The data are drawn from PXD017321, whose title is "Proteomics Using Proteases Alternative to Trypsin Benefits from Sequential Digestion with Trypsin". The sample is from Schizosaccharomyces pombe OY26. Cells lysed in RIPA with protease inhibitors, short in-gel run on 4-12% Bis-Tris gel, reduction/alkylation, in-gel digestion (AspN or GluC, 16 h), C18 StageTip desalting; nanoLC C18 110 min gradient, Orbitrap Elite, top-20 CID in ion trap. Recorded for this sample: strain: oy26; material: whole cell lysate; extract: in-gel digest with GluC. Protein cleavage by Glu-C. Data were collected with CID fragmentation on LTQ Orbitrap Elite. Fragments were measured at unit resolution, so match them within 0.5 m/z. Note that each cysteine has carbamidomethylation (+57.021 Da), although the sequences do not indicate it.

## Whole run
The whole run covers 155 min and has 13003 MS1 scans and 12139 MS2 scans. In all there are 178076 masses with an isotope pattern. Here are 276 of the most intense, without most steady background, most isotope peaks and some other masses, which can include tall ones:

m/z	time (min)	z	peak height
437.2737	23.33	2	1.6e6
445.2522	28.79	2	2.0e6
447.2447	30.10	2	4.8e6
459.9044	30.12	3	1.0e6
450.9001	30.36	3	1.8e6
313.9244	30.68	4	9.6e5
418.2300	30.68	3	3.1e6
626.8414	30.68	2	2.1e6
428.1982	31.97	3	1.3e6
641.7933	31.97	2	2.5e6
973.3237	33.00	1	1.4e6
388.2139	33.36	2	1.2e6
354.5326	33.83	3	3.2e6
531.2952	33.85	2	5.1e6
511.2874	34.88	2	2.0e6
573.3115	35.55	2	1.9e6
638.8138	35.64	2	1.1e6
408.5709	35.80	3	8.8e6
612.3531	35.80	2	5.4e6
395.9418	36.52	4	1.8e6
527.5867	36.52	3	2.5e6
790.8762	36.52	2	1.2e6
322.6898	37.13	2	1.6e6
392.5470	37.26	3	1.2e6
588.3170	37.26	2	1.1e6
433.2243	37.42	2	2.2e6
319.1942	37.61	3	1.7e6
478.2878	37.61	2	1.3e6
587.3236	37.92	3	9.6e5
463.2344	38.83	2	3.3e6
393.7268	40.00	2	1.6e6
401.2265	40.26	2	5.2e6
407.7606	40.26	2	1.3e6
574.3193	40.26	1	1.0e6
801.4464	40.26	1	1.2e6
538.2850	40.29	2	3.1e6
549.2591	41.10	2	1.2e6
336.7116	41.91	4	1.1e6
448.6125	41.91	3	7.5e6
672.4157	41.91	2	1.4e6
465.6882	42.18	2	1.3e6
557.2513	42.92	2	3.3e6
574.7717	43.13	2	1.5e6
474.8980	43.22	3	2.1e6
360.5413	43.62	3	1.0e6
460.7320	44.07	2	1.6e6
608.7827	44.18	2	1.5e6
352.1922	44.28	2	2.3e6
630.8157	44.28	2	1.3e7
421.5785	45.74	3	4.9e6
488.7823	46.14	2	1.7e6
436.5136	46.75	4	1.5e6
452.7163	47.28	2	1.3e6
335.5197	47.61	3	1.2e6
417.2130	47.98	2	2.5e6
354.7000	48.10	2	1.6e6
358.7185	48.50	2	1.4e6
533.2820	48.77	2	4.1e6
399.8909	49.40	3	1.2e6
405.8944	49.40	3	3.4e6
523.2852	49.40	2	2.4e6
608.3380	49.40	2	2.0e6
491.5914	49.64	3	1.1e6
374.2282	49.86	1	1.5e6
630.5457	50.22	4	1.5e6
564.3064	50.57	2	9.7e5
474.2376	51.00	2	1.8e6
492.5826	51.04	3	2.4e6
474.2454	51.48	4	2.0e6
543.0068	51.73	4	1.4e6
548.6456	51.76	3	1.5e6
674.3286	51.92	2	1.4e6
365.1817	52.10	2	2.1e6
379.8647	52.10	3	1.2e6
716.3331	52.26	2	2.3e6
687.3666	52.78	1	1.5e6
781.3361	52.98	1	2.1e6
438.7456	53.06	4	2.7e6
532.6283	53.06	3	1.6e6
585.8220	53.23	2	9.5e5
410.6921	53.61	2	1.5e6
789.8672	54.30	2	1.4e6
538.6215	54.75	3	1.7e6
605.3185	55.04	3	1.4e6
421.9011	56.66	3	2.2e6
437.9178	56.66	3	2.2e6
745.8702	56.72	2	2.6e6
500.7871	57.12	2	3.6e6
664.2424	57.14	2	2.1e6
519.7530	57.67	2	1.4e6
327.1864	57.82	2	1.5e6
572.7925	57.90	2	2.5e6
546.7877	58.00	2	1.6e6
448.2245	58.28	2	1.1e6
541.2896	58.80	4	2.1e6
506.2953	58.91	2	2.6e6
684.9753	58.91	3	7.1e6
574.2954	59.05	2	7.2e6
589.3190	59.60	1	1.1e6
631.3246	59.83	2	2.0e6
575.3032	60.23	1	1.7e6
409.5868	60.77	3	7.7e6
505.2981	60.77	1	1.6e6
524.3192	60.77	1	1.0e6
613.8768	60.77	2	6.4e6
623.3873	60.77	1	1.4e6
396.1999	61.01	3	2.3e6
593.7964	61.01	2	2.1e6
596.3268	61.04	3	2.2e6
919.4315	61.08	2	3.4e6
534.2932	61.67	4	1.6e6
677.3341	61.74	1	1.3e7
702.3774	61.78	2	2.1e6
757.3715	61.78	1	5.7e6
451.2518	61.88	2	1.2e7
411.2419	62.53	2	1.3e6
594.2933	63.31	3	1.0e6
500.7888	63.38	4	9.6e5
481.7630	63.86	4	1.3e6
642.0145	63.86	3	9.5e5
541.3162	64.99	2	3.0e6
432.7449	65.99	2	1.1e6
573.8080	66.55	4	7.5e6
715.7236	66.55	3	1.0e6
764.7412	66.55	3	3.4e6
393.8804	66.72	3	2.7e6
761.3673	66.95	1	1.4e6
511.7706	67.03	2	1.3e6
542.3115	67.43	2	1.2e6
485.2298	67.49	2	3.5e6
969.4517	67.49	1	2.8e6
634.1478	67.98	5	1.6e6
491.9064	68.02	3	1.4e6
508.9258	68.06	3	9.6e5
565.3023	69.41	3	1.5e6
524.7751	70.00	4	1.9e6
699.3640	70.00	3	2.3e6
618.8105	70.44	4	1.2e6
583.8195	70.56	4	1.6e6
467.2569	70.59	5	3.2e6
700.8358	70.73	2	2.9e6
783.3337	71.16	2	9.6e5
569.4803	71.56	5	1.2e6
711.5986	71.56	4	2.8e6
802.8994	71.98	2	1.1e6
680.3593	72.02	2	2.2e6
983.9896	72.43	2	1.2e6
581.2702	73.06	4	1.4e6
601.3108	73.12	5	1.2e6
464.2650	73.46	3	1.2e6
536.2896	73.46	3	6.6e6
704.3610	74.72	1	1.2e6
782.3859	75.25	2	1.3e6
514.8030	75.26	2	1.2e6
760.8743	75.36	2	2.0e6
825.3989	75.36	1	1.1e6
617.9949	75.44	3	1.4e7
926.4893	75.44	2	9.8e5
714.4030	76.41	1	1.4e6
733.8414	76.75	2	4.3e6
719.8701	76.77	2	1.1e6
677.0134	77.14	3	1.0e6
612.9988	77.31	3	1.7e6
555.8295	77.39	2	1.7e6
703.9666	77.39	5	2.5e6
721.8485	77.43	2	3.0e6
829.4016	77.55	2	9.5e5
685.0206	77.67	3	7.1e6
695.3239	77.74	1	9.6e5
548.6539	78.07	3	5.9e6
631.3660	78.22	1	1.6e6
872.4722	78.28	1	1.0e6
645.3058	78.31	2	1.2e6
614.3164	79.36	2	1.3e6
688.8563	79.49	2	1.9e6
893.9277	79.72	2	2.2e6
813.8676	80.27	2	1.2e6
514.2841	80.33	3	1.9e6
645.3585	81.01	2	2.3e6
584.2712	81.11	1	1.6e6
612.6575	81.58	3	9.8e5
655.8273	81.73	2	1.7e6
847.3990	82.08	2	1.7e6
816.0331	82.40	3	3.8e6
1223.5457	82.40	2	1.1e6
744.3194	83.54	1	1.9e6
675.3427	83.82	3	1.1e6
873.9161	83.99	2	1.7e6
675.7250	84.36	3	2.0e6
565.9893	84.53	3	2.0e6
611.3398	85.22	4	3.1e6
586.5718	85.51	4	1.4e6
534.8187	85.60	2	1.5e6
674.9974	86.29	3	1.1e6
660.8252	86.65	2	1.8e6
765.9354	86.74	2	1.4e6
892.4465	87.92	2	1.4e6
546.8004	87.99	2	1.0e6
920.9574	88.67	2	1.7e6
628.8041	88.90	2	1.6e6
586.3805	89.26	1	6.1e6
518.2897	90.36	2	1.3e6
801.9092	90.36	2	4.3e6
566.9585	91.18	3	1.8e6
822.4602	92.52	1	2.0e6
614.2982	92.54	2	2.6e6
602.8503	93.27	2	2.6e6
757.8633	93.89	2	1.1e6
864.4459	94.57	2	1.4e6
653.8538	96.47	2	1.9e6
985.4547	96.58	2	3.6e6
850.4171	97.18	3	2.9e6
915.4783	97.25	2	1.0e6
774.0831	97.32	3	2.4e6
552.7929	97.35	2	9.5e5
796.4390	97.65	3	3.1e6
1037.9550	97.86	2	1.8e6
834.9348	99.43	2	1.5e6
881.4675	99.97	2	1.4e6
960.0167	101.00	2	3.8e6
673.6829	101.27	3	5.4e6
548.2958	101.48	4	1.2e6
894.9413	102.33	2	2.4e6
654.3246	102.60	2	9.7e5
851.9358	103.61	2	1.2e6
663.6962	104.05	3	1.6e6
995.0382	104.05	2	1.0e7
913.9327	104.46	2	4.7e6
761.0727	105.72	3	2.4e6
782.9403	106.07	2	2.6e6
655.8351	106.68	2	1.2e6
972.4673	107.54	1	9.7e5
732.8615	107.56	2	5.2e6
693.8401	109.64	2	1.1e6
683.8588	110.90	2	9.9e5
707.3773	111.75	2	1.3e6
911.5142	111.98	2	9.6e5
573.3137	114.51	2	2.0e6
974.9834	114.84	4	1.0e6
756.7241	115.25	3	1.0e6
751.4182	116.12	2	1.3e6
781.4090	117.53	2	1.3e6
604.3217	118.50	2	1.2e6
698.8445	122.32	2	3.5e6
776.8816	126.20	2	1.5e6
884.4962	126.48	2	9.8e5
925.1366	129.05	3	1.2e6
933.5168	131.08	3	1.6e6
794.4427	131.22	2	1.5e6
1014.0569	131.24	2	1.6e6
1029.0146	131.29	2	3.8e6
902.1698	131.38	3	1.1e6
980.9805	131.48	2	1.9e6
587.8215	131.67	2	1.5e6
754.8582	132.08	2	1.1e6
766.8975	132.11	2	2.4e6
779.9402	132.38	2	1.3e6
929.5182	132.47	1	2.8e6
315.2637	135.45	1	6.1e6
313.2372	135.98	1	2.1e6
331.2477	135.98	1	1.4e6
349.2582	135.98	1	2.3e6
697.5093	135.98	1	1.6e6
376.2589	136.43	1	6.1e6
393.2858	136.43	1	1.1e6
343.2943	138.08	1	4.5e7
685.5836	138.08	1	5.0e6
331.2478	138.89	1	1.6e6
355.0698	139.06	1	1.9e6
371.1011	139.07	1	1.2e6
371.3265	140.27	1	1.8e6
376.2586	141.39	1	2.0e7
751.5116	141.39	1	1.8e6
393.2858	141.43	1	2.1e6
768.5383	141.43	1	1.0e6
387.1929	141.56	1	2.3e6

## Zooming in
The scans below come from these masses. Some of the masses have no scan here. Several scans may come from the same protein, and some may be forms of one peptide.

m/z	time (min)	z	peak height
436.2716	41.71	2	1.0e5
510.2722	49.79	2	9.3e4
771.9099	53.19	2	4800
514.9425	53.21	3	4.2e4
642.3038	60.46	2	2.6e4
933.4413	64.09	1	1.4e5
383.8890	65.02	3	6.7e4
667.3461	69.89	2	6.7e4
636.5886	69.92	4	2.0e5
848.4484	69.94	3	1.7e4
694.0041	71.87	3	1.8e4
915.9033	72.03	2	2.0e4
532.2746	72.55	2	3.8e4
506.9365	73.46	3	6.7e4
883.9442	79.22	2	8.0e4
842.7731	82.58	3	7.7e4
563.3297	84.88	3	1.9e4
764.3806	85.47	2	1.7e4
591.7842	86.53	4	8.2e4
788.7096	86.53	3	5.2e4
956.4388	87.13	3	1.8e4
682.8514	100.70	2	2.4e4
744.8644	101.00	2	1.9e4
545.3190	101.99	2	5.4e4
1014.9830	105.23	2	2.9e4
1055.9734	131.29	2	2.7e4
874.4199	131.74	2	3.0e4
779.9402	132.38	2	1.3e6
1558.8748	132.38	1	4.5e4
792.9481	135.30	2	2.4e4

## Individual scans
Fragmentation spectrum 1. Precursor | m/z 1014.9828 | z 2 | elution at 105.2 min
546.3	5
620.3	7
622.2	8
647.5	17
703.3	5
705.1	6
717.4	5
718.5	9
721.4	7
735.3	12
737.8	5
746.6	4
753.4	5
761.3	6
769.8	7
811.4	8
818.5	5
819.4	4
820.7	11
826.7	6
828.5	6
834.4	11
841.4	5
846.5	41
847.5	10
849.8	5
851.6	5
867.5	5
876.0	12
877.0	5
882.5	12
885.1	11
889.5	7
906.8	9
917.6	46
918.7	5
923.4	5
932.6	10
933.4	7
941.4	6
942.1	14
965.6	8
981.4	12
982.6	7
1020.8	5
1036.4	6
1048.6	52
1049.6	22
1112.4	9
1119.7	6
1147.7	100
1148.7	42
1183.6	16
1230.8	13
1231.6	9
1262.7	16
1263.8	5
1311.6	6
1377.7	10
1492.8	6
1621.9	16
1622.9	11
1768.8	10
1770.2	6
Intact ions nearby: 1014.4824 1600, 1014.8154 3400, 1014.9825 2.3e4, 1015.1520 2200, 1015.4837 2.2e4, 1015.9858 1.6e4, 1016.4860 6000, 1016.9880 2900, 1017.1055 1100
Annotation:
882.5,y7+
981.4,y8+
1112.4,y9+
1183.6,y10+
1311.6,y11+
851.6,y14++
647.5,b5+
718.5,b6+
846.5,b7+
917.6,b8+
1048.6,b9+
1147.7,b10+
1262.7,b11+
1377.7,b12+
1492.8,b13+
1621.9,b14+
811.4,b14++
1768.8,b15+
885.1,b15++
828.5,b7-H2O+
818.5,a7+
889.5,a8+
1119.7,a10+
847.5,b7+ isotope
918.7,b8+ isotope
982.6,y8+ isotope
1049.6,b9+ isotope
1148.7,b10+ isotope
1263.8,b11+ isotope
1622.9,b14+ isotope
Matches:
- TLLYRAQAMVDDDEFLE | 99%
Protein: Heat shock protein 70 homolog lhs1 (SPAC1F5.06, Q10061)

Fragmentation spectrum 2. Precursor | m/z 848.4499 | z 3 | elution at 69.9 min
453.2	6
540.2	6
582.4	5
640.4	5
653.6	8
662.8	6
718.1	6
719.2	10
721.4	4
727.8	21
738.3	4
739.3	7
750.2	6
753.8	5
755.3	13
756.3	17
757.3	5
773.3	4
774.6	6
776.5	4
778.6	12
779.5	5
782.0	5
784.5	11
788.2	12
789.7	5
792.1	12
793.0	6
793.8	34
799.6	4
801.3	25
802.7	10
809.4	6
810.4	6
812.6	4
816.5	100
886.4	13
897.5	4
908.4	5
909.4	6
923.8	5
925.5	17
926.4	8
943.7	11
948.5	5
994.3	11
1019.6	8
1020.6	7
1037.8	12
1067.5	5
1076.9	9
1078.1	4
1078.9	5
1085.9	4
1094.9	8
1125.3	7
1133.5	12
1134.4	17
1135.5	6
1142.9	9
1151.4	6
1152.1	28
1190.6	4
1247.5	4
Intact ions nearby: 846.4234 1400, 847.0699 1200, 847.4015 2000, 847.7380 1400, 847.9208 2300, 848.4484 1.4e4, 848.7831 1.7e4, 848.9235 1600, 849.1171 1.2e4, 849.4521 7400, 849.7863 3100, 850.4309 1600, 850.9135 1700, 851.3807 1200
Annotation:
948.5,y9+
1019.6,y10+
1134.4,y11+
801.3,y15++
886.4,y17++
994.3,y19++
1037.8,y20++
773.3,b7+
792.1,y15-H2O++
540.2,b5-NH3+
755.3,b7-H2O+
925.5,b9-H2O+
816.5,a8+
793.8,b23-H2O+++ or b23-NH3+++
943.7,y18++ or b9+
1135.5,y11+ isotope
Matches:
- QLNNSTDAVPKKLDASKASSLNLE | 90%
Protein: Transaldolase (tal1, O42700)

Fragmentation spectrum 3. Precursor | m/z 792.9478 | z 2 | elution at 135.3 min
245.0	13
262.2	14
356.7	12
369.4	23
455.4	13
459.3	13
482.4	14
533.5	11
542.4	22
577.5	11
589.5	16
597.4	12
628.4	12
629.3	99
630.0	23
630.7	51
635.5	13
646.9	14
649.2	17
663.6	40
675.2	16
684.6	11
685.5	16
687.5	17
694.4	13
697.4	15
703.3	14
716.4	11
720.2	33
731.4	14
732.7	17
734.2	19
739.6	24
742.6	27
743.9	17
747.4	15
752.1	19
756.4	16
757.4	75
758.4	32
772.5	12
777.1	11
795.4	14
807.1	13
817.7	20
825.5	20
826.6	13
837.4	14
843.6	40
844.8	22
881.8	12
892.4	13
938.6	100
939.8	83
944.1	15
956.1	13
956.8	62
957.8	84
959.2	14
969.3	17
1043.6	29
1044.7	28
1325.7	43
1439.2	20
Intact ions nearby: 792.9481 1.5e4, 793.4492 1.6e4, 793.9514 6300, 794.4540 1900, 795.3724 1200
Annotation: none made
Matches: not identified

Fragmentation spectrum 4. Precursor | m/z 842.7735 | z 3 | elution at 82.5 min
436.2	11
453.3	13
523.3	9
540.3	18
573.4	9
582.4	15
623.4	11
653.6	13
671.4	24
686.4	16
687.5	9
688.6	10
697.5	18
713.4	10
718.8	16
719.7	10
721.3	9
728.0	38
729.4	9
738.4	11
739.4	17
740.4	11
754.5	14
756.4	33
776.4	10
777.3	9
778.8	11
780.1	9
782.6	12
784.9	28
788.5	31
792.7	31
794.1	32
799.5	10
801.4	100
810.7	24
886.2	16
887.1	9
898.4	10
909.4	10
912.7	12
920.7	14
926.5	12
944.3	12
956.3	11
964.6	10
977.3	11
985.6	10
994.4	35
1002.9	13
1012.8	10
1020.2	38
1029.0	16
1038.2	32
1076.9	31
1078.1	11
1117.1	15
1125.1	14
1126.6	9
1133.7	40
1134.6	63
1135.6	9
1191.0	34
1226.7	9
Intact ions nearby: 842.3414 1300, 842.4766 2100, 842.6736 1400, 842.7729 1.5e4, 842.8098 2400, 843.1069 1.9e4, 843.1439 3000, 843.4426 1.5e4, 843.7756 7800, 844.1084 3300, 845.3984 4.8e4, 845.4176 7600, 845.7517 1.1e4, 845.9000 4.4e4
Compared with scan 2, this peptide measures about 17.03 Da lighter. Recurring here: that scan's y11+, y15++, y17++ and y19++. Shifted by that mass: that scan's b7+ to 756.4.
Annotation:
1134.6,y11+
801.4,y15++
886.2,y17++
994.4,y19++
453.3,b4+
540.3,b5+
756.4,b7+
926.5,b9+
754.5,b14++
1020.2,b20++
1076.9,b21++
1133.7,b22++
794.1,b23+++
436.2,b4-NH3+
523.3,b5-NH3+
623.4,b6-H2O+
738.4,b7-H2O+
739.4,b7-NH3+
909.4,b9-NH3+
740.4,b7-NH3+ isotope
1135.6,y11+ isotope
Matches:
- [Gln->pyro-Glu]-QLNNSTDAVPKKLDASKASSLNLE | 90%
Protein: Transaldolase (tal1, O42700)

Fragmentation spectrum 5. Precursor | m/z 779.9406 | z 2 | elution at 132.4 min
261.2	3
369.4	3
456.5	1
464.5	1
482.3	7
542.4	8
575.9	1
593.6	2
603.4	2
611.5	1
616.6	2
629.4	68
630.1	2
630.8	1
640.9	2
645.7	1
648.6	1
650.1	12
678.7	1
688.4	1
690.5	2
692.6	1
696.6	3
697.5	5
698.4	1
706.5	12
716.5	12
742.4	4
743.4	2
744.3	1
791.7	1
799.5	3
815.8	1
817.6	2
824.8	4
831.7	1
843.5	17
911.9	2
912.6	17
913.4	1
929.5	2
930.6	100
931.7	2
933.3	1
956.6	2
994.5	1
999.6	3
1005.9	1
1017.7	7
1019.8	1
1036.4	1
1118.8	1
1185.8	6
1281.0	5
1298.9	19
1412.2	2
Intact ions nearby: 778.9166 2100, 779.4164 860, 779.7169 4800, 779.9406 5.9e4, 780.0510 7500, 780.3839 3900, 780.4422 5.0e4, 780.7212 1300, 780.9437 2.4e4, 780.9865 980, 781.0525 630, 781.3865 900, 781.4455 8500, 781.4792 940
Annotation:
261.2,y2+
542.4,y5+
629.4,y6+
742.4,y7+
843.5,y8+
956.6,y9+
603.4,b6+
716.5,b7+
817.6,b8+
930.6,b9+
1017.7,b10+
1185.8,b12+
1298.9,b13+
799.5,b8-H2O+
912.6,b9-H2O+
999.6,b10-H2O+
743.4,y7+ isotope
913.4,b9-H2O+ isotope
931.7,b9+ isotope
Matches:
- LAGVDFLTISPALLE | 99%
Protein: Transaldolase (tal1, O42700)

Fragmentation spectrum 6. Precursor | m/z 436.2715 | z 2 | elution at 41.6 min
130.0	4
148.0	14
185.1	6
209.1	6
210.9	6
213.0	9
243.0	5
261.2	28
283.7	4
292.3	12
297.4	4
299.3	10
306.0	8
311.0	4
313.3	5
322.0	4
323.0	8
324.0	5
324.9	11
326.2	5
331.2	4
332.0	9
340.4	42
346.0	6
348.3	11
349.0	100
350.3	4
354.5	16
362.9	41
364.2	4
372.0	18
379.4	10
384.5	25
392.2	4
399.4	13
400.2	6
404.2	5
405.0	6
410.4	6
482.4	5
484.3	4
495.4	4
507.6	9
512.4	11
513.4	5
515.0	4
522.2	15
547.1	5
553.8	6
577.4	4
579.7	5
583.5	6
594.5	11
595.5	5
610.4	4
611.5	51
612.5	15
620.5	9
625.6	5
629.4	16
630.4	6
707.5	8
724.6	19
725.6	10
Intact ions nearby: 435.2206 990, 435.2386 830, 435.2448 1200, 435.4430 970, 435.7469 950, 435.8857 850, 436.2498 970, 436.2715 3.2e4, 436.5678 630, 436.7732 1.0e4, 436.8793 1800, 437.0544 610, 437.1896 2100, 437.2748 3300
Annotation:
148.0,y1+
261.2,y2+
629.4,y5+
379.4,y6++
399.4,b3+
512.4,b4+
611.5,b5+
724.6,b6+
362.9,b6++
495.4,b4-NH3+
594.5,b5-NH3+
707.5,b6-NH3+
484.3,a4+
595.5,b5-NH3+ isotope
630.4,y5+ isotope
725.6,b6+ isotope
Matches:
- NKRLVLE | 90%

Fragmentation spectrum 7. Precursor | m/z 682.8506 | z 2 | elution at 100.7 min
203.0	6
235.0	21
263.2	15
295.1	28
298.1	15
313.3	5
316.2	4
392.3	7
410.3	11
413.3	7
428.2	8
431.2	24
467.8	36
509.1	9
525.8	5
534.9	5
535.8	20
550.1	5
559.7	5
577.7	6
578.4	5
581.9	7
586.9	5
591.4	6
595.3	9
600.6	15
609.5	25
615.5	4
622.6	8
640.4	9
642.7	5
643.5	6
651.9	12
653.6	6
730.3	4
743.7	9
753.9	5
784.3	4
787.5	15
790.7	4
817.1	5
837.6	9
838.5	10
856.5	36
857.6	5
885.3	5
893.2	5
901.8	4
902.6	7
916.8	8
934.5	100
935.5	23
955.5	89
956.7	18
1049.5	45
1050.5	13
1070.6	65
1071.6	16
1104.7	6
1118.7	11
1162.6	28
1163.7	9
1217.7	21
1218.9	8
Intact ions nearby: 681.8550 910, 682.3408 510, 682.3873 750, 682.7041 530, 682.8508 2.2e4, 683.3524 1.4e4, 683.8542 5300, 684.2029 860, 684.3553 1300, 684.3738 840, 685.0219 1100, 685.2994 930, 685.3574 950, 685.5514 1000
Annotation:
295.1,y2+
509.1,y4+
837.6,y7+
934.5,y8+
467.8,y8++
1049.5,y9+
1162.6,y10+
581.9,y10++
203.0,b2+
316.2,b3+
431.2,b4+
615.5,b6+
856.5,b8+
955.5,b9+
1070.6,b10+
535.8,b10++
1217.7,b11+
609.5,b11++
298.1,b3-H2O+
413.3,b4-H2O+
838.5,b8-H2O+
410.3,y7-H2O++ or y3+
857.6,b8+ isotope
935.5,y8+ isotope
956.7,b9+ isotope
1050.5,y9+ isotope
1071.6,b10+ isotope
1163.7,y10+ isotope
Matches:
- TTIDPSKIVDFE | 99%
Protein: Aspartyl aminopeptidase 1 (ape4, O36014)

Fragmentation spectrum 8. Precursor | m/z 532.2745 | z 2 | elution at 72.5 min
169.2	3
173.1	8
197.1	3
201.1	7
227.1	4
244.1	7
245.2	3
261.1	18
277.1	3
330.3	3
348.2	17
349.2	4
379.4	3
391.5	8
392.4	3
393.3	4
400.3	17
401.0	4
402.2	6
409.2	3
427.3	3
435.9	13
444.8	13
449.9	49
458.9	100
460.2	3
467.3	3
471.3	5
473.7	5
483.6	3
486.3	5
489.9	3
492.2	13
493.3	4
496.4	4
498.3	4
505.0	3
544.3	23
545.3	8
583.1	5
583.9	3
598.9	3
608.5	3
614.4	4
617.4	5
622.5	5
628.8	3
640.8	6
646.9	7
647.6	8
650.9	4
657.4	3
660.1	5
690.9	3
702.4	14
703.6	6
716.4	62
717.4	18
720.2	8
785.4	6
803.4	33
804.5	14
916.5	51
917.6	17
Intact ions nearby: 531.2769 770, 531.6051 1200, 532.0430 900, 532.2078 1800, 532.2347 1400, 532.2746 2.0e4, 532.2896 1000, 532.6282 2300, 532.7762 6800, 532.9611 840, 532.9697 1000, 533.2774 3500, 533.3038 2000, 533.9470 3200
Annotation:
261.1,y2+
348.2,y3+
544.3,y5+
617.4,b5+
716.4,b6+
803.4,b7+
916.5,b8+
458.9,b8++
227.1,b2-NH3+
785.4,b7-H2O+
449.9,b8-H2O++
492.2,a4+
545.3,y5+ isotope
717.4,b6+ isotope
804.5,b7+ isotope
917.6,b8+ isotope
Matches:
- SRFEPVSLE | 98%
Protein: Pre-rRNA-processing protein rix1 (rix1, P87243)

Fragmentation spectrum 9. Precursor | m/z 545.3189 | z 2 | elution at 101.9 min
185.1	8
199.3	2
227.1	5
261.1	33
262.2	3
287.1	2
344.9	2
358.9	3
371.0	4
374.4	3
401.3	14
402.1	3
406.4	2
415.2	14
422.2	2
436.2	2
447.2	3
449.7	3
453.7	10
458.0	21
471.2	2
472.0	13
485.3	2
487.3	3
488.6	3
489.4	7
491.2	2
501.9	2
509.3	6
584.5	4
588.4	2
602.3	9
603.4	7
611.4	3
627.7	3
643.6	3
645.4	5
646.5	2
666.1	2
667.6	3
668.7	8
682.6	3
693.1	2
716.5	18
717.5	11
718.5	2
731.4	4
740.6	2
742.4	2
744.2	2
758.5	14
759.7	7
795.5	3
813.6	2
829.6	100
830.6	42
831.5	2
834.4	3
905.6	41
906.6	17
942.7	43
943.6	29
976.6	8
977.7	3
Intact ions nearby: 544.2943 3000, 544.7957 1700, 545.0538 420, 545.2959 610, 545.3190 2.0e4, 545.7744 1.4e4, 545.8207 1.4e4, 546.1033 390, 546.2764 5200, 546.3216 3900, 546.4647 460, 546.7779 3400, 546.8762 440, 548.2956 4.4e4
Annotation:
261.1,y2+
374.4,y3+
487.3,y4+
758.5,y6+
905.6,y7+
453.7,y7++
976.6,y8+
185.1,b2+
447.2,b4+
603.4,b5+
716.5,b6+
829.6,b7+
415.2,b7++
942.7,b8+
472.0,b8++
830.6,b7+ isotope
906.6,y7+ isotope
943.6,b8+ isotope
977.7,y8+ isotope
Matches:
- IAFDRLLIE | 99%
Protein: Transaldolase (tal1, O42700)

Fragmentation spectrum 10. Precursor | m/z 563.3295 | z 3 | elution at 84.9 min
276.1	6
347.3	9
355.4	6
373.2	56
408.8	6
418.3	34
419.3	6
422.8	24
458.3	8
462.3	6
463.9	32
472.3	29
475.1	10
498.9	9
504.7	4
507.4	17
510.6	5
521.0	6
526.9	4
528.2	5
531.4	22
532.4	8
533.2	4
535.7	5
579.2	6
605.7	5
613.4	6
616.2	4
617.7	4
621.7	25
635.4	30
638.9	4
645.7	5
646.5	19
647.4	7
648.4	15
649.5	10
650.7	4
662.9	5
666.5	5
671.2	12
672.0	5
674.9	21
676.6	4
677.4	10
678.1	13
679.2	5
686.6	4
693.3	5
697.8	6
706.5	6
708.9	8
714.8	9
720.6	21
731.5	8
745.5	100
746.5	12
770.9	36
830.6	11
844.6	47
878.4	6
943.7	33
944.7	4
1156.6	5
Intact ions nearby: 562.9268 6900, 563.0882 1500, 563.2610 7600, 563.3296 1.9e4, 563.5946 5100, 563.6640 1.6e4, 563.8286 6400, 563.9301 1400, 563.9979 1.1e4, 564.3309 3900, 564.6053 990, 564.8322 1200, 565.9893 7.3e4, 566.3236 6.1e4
Annotation:
648.4,y6+
745.5,y7+
373.2,y7++
731.5,b7+
943.7,b9+
472.3,b9++
521.0,b10++
677.4,b13++
720.6,b14++
422.8,y8++ or b8++
770.9,y15++ or b15++
844.6,b8+ or y8+
746.5,y7+ isotope
944.7,b9+ isotope
Matches:
- FGTKILAIVPGRVSTE | 90%
Protein: Transaldolase (tal1, O42700)

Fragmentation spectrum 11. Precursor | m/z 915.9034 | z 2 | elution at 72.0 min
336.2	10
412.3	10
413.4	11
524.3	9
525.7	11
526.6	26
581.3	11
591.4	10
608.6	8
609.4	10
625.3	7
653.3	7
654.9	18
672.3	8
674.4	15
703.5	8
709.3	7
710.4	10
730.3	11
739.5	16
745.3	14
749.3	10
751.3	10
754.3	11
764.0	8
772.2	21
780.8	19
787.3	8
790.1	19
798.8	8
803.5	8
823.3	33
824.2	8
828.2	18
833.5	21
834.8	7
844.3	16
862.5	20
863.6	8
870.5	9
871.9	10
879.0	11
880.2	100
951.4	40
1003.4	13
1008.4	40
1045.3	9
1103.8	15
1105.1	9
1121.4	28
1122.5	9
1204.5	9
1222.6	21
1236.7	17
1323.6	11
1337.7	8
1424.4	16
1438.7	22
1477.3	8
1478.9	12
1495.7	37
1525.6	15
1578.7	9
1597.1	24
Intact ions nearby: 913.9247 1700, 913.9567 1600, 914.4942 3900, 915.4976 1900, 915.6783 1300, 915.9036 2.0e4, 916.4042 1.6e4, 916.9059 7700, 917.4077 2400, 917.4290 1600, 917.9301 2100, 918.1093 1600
Annotation:
336.2,y3+
709.3,y7+
823.3,y8+
951.4,y9+
1121.4,y11+
1222.6,y12+
1337.7,y13+
1438.7,y14+
1525.6,y15+
609.4,b6+
710.4,b7+
880.2,b9+
1008.4,b10+
1236.7,b12+
1323.6,b13+
1424.4,b14+
1495.7,b15+
591.4,b6-H2O+
749.3,b8-H2O+
862.5,b9-H2O+
581.3,a6+
739.5,a8+
1578.7,b16-H2O+ or y16-H2O+
824.2,y8+ isotope
863.6,b9-H2O+ isotope
Matches:
- SFASTDTGLQNNSTATSE | 99%
Protein: Pre-rRNA-processing protein rix1 (rix1, P87243)

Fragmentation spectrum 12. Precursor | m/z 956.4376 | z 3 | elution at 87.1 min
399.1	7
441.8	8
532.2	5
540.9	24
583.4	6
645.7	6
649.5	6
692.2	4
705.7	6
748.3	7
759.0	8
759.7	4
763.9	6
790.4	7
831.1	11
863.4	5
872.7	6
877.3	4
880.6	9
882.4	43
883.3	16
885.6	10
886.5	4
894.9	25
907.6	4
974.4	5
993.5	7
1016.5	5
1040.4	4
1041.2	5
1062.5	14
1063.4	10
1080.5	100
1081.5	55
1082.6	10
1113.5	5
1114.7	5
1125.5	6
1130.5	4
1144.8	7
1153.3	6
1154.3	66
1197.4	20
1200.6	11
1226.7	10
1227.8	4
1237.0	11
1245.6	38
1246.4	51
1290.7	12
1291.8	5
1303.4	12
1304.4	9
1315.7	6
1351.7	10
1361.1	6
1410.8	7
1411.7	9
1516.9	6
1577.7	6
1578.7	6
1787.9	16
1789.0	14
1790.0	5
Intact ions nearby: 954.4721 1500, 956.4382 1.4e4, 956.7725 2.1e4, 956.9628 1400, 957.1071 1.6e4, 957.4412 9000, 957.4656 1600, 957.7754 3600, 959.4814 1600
Annotation:
399.1,y3+
583.4,y5+
882.4,y8+
441.8,y8++
1080.5,y10+
540.9,y10++
1290.7,y12+
1516.9,y14+
759.0,y14++
1197.4,y22++
1245.6,y23++
831.1,y23+++
1303.4,y24++
1125.5,b10+
1577.7,b14+
1787.9,b16+
993.5,b18++
1062.5,y10-H2O+
885.6,b16-H2O++
883.3,y8+ isotope
1063.4,y10-H2O+ isotope
1081.5,y10+ isotope
1291.8,y12+ isotope
1578.7,b14+ isotope
1789.0,b16+ isotope
Matches:
- FDDPSPETVHPEPEPIPTPSDAIHNE | 99%
Protein: Translation initiation factor eIF2B subunit alpha (gcn3, Q9USP0)

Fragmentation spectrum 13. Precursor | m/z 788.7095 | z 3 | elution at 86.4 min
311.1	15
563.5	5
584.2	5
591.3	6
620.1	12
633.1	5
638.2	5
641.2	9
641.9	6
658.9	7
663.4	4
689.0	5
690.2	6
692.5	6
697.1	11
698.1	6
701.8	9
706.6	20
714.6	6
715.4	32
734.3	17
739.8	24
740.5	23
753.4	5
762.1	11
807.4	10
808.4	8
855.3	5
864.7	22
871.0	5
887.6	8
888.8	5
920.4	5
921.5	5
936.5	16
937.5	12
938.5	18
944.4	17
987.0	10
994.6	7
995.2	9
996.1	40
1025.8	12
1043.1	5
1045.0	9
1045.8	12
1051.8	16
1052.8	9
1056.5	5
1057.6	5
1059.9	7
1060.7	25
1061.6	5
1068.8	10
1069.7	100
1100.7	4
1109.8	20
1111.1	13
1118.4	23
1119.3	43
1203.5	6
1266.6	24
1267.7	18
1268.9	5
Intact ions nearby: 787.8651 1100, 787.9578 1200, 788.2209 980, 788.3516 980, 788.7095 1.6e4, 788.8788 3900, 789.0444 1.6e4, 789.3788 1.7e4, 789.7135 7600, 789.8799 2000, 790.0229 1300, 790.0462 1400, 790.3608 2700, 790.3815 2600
Annotation:
638.2,y5+
753.4,y6+
1056.5,y8+
1203.5,y9+
887.6,y14++
944.4,y15++
1025.8,y16++
1118.4,y18++
591.3,b5+
692.5,b6+
807.4,b7+
936.5,b8+
994.6,b16++
1051.8,b17++
Matches:
- KVSYLTDEPKFRFDFNNDE | 99%
Protein: Transaldolase (tal1, O42700)

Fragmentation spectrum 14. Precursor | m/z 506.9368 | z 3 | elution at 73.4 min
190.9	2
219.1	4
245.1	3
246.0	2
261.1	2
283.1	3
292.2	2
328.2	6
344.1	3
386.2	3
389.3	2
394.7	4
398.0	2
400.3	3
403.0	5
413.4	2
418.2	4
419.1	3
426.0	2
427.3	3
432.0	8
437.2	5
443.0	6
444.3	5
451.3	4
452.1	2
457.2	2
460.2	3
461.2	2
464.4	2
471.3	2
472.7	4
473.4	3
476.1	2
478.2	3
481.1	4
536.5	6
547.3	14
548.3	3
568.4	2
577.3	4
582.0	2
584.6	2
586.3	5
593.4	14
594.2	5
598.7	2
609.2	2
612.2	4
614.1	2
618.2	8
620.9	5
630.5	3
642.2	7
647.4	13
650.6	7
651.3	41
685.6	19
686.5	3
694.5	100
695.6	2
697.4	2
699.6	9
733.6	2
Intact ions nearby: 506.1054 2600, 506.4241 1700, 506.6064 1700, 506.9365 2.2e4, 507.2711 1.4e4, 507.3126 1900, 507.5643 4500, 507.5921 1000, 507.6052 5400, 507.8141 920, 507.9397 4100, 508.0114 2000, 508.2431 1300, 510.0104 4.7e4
Annotation:
261.1,y2+
389.3,y3+
460.2,y4+
547.3,y5+
593.4,y11++
651.3,y12++
694.5,y13++
219.1,b2+
685.6,y13-H2O++
548.3,y5+ isotope
Matches:
- MSDNALRLASAKLE | 99%
Protein: Heat shock protein 70 homolog lhs1 (SPAC1F5.06, Q10061)

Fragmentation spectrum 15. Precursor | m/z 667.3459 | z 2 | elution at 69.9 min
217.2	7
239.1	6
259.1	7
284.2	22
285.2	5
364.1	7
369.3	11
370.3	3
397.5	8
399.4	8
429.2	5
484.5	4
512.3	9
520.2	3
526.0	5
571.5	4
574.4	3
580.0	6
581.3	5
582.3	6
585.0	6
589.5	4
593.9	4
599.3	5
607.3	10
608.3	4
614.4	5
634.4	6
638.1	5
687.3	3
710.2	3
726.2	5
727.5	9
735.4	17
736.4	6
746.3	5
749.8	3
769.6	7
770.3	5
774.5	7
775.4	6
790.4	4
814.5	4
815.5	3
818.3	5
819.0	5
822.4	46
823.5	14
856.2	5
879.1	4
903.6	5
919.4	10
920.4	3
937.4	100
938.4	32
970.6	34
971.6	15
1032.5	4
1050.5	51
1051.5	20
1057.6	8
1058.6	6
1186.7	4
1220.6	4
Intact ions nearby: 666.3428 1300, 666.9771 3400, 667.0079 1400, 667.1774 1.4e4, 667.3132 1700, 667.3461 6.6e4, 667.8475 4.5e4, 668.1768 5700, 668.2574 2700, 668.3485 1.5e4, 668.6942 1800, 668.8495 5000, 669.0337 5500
Annotation:
364.1,y3+
520.2,y5+
607.3,y6+
735.4,y7+
822.4,y8+
937.4,y9+
1050.5,y10+
1220.6,y12+
284.2,b3+
397.5,b4+
512.3,b5+
599.3,b6+
727.5,b7+
814.5,b8+
970.6,b10+
1057.6,b11+
1186.7,b12+
259.1,y2-H2O+
919.4,y9-H2O+
1032.5,y10-H2O+
581.3,b6-H2O+
369.3,a4+
608.3,y6+ isotope
736.4,y7+ isotope
823.5,y8+ isotope
938.4,y9+ isotope
971.6,b10+ isotope
1051.5,y10+ isotope
1058.6,b11+ isotope
Matches:
- LGIIDSKSGVSEE | 99%
Protein: Translation initiation factor eIF2B subunit alpha (gcn3, Q9USP0)

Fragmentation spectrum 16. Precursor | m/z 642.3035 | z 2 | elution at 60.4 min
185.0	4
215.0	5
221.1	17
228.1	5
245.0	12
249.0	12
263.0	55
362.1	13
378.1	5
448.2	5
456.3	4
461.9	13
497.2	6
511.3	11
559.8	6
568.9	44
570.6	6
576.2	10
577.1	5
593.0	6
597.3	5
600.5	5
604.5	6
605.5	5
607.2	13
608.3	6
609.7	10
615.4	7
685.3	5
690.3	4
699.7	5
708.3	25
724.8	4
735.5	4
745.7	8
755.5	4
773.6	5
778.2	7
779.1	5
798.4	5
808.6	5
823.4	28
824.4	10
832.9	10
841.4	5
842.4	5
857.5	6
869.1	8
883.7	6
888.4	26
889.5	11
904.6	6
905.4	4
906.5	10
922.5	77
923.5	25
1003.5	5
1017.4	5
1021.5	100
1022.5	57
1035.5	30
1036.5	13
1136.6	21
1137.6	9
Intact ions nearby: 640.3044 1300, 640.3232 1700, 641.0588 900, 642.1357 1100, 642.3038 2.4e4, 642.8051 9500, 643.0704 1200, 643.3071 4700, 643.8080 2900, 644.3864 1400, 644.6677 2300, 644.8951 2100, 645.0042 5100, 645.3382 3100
Annotation:
263.0,y2+
362.1,y3+
576.2,y5+
906.5,y8+
1035.5,y9+
249.0,b2+
378.1,b3+
607.2,b5+
708.3,b6+
823.4,b7+
922.5,b8+
461.9,b8++
1021.5,b9+
511.3,b9++
1136.6,b10+
568.9,b10++
245.0,y2-H2O+
888.4,y8-H2O+
1017.4,y9-H2O+
690.3,b6-H2O+
904.6,b8-H2O+
1003.5,b9-H2O+
221.1,a2+
577.1,y5+ isotope
608.3,b5+ isotope
824.4,b7+ isotope
889.5,y8-H2O+ isotope
923.5,b8+ isotope
1022.5,b9+ isotope
1036.5,y9+ isotope
1137.6,b10+ isotope
Matches:
- TFEKTTDVVDE | 99%
Protein: Pre-rRNA-processing protein rix1 (rix1, P87243)

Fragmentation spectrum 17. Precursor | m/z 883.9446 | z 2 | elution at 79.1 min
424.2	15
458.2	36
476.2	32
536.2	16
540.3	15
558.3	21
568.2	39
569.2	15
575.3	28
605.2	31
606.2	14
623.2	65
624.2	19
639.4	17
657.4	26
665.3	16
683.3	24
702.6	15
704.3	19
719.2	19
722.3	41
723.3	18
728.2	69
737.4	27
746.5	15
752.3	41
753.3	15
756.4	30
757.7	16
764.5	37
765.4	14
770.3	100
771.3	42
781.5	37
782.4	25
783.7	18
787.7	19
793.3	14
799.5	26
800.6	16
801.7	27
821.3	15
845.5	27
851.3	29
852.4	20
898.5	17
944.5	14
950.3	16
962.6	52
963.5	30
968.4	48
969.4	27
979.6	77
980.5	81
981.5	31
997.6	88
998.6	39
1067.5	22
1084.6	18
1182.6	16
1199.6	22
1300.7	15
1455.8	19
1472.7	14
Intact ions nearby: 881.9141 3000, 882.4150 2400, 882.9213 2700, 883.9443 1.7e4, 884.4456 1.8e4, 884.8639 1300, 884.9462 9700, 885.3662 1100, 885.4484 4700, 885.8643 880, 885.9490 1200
Annotation:
568.2,y5+
683.3,y6+
770.3,y7+
968.4,y9+
1067.5,y10+
799.5,b8+
898.5,b9+
997.6,b10+
1084.6,b11+
1199.6,b12+
1300.7,b13+
1472.7,b15+
665.3,y6-H2O+
851.3,y8-H2O+
950.3,y9-H2O+
424.2,b4-NH3+
781.5,b8-H2O+
979.6,b10-H2O+
1182.6,b12-NH3+
1455.8,b15-NH3+
569.2,y5+ isotope
771.3,y7+ isotope
800.6,b8+ isotope
852.4,y8-H2O+ isotope
969.4,y9+ isotope
998.6,b10+ isotope
Matches:
- QLKATGTVVVSDTGDFE | 99%
Protein: Transaldolase (tal1, O42700)

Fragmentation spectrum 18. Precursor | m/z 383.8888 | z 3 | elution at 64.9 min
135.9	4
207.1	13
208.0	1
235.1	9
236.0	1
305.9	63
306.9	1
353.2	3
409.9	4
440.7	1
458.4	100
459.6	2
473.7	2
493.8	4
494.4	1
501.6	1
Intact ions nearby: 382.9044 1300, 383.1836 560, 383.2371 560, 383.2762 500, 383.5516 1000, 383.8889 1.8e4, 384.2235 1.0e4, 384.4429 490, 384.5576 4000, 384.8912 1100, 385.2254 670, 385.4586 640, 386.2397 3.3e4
Annotation:
235.1,y2+
458.4,b8++
135.9,Imm-Y
Matches:
- LLALKNVYSE | 40%
Protein: Midasin (mdn1, O94248), if the peptide is right

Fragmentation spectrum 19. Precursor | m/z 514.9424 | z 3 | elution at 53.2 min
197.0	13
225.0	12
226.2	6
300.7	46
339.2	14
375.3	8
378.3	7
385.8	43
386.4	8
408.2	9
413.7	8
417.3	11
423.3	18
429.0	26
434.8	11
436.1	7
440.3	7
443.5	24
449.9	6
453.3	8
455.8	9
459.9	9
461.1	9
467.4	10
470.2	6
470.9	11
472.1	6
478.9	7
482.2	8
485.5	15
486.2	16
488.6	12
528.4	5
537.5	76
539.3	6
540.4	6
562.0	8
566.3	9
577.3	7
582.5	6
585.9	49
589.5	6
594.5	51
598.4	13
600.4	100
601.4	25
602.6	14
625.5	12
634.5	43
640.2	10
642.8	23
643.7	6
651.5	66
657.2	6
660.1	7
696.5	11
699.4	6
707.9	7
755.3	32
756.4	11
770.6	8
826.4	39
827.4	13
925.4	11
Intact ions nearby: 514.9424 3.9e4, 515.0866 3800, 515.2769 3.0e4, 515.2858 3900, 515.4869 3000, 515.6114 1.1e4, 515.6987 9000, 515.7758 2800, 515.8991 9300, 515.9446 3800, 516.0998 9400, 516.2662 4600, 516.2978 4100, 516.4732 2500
Compared with scan 2, the neutral mass is about 1000.52 Da lighter. Moved by the same mass, divided by the ion's charge: that scan's y15++ to 300.7 (y5++ here), y17++ to 385.8 (y7++ here), y20++ to 537.5 (y10++ here).
Annotation:
375.3,y3+
600.4,y5+
300.7,y5++
770.6,y7+
385.8,y7++
443.5,y8++
537.5,y10++
594.5,y11++
651.5,y12++
707.9,y13++
470.2,b4+
470.9,b13+++
486.2,y4-NH3+
582.5,y5-H2O+
528.4,y10-H2O++
339.2,b3-NH3+
453.3,b4-NH3+
539.3,b5-H2O+
378.3,b7-H2O++
413.7,b8-H2O++
925.4,b9-H2O+
696.5,b13-H2O++
601.4,y5+ isotope
Matches:
- QLNNSTDAVPKKLD | 99%
Protein: Transaldolase (tal1, O42700)

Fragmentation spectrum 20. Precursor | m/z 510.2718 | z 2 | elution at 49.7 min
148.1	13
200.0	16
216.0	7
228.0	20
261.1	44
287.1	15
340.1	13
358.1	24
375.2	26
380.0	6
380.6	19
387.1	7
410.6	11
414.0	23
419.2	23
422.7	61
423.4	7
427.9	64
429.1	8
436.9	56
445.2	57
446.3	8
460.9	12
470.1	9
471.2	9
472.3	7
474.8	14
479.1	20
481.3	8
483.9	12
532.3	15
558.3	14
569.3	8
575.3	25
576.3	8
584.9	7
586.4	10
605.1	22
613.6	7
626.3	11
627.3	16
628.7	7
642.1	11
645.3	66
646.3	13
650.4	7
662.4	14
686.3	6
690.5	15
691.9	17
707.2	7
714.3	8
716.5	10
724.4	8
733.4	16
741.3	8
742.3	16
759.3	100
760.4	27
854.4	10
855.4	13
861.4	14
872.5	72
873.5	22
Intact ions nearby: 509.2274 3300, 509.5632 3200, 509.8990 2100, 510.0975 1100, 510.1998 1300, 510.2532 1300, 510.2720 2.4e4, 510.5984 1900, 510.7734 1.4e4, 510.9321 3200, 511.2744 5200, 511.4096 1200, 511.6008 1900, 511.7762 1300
Annotation:
148.1,y1+
261.1,y2+
375.2,y3+
575.3,y5+
662.4,y6+
733.4,y7+
861.4,y8+
474.8,y9++
287.1,b3+
445.2,b5+
532.3,b6+
645.3,b7+
759.3,b8+
872.5,b9+
436.9,b9++
558.3,y5-NH3+
340.1,b4-H2O+
627.3,b7-H2O+
741.3,b8-H2O+
742.3,b8-NH3+
854.4,b9-H2O+
855.4,b9-NH3+
358.1,b4+ or y3-NH3+
446.3,b5+ isotope
576.3,y5+ isotope
646.3,b7+ isotope
760.4,b8+ isotope
873.5,b9+ isotope
Matches:
- ASKASSLNLE | 99%
Protein: Transaldolase (tal1, O42700)

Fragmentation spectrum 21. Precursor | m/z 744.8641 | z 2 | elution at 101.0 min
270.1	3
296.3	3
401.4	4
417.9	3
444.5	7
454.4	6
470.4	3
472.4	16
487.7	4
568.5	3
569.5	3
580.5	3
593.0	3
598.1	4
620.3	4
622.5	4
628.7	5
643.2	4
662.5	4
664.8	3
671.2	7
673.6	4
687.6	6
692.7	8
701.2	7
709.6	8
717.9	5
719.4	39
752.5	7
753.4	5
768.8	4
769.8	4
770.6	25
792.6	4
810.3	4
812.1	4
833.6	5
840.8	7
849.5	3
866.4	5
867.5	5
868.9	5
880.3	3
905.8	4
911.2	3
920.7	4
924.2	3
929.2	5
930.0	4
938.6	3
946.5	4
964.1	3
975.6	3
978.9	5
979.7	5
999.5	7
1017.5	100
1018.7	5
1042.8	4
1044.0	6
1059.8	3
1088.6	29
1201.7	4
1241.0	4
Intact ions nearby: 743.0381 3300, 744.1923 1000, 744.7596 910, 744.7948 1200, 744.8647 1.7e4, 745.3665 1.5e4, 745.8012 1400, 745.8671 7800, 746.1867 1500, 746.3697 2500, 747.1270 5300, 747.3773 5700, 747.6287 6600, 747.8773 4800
Annotation:
719.4,y6+
1017.5,y9+
1088.6,y10+
1201.7,y11+
401.4,b4+
472.4,b5+
770.6,b8+
867.5,b9+
999.5,y9-H2O+
454.4,b5-H2O+
752.5,b8-H2O+
849.5,b9-H2O+
946.5,b10-H2O+
444.5,a5+
1018.7,y9+ isotope
Matches:
- SSILAPSNPPFETE | 99%
Protein: Pre-rRNA-processing protein rix1 (rix1, P87243)

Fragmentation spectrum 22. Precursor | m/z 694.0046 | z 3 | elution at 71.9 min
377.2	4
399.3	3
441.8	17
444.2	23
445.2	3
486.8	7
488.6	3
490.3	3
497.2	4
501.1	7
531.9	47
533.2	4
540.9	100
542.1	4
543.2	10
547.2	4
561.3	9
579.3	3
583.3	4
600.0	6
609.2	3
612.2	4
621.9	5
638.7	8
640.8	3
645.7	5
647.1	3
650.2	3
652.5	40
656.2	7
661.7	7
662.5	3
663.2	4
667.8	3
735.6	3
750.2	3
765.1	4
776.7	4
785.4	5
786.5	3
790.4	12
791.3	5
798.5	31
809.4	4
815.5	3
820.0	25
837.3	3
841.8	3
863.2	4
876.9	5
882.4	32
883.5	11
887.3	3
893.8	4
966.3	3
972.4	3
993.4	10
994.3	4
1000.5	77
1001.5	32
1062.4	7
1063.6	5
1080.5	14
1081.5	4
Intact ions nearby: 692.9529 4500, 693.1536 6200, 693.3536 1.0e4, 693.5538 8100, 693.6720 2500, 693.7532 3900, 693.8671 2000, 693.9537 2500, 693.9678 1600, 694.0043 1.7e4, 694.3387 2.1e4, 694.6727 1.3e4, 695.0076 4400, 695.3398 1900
Relative to scan 12, this peptide measures about 787.30 Da lighter. The peaks in common include that scan's y5+, y8+, y8++, y10+ and y10++. Shifted by that mass: that scan's b14+ to 790.4 (b7+ here), b16+ to 1000.5 (b9+ here).
Annotation:
583.3,y5+
785.4,y7+
882.4,y8+
441.8,y8++
1080.5,y10+
540.9,y10++
790.4,b7+
444.2,b8++
1000.5,b9+
531.9,y10-H2O++
786.5,y7+ isotope
791.3,b7+ isotope
883.5,y8+ isotope
1001.5,b9+ isotope
1081.5,y10+ isotope
Matches:
- TVHPEPEPIPTPSDAIHNE | 90%
Protein: Translation initiation factor eIF2B subunit alpha (gcn3, Q9USP0)

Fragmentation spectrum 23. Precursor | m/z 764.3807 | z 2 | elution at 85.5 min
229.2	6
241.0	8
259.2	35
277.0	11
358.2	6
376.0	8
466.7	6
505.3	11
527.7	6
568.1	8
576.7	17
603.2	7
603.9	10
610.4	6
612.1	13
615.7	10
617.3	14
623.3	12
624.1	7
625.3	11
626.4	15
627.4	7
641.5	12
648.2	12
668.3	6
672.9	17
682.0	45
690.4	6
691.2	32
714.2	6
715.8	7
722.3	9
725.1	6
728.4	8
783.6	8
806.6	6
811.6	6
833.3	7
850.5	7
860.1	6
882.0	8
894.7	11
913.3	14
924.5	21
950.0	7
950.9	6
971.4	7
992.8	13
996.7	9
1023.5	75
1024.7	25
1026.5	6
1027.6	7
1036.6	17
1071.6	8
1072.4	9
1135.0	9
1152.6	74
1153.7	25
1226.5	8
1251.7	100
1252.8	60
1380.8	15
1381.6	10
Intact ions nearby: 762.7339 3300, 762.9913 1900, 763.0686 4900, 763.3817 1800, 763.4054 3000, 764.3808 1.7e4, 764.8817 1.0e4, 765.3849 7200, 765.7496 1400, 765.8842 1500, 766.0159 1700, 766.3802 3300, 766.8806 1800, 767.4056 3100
Annotation:
277.0,y2+
376.0,y3+
505.3,y4+
913.3,y8+
1026.5,y9+
1226.5,y11+
924.5,b9+
1023.5,b10+
1152.6,b11+
1251.7,b12+
626.4,b12++
1380.8,b13+
691.2,b13++
259.2,y2-H2O+
358.2,y3-H2O+
682.0,b13-H2O++
1153.7,b11+ isotope
1252.8,b12+ isotope
1381.6,b13+ isotope
Matches:
- TTVSLLHGDVEVEE | 99%
Protein: Pre-rRNA-processing protein rix1 (rix1, P87243)

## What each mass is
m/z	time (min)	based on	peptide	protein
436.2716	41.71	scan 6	NKRLVLE	-
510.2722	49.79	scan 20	ASKASSLNLE	tal1
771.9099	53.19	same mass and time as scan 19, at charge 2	QLNNSTDAVPKKLD	tal1
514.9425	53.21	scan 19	QLNNSTDAVPKKLD	tal1
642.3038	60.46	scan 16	TFEKTTDVVDE	rix1
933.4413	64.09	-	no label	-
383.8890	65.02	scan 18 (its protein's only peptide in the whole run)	LLALKNVYSE (only a guess)	mdn1, if the peptide is right (rests on one peptide)
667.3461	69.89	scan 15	LGIIDSKSGVSEE	gcn3
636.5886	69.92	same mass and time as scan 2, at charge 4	QLNNSTDAVPKKLDASKASSLNLE	tal1
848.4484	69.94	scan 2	QLNNSTDAVPKKLDASKASSLNLE	tal1
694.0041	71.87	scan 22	TVHPEPEPIPTPSDAIHNE	gcn3
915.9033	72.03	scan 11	SFASTDTGLQNNSTATSE	rix1
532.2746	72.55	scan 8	SRFEPVSLE	rix1
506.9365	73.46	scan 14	MSDNALRLASAKLE	SPAC1F5.06
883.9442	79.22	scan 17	QLKATGTVVVSDTGDFE	tal1
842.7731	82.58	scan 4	[Gln->pyro-Glu]-QLNNSTDAVPKKLDASKASSLNLE	tal1
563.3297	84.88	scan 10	FGTKILAIVPGRVSTE	tal1
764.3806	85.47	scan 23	TTVSLLHGDVEVEE	rix1
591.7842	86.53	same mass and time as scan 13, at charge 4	KVSYLTDEPKFRFDFNNDE	tal1
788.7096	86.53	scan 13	KVSYLTDEPKFRFDFNNDE	tal1
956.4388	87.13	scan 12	FDDPSPETVHPEPEPIPTPSDAIHNE	gcn3
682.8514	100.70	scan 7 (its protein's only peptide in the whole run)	TTIDPSKIVDFE	ape4 (rests on one peptide)
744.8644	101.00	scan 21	SSILAPSNPPFETE	rix1
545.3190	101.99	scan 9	IAFDRLLIE	tal1
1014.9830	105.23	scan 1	TLLYRAQAMVDDDEFLE	SPAC1F5.06
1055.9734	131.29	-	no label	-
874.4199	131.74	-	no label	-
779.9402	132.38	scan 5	LAGVDFLTISPALLE	tal1
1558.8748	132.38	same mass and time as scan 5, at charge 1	LAGVDFLTISPALLE	tal1
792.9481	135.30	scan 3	no label	-

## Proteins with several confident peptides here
- Scans 1 and 14: 2 peptides of Heat shock protein 70 homolog lhs1 (SPAC1F5.06, Q10061). These scans cover residues 570-583 and 604-620 of its 848 residues.
- Scans 2, 4, 5, 9, 10, 13, 17, 19 and 20: 8 peptides of Transaldolase (tal1, O42700). These scans cover residues 6-22, 72-96 and 235-292 of its 322 residues.
- Scans 8, 11, 16, 21 and 23: 5 peptides of Pre-rRNA-processing protein rix1 (rix1, P87243). These scans cover residues 597-605, 624-637, 651-668, 719-732 and 785-795 of its 828 residues.
- Scans 12, 15 and 22: 3 peptides of Translation initiation factor eIF2B subunit alpha (gcn3, Q9USP0). These scans cover residues 269-294 and 323-335 of its 341 residues.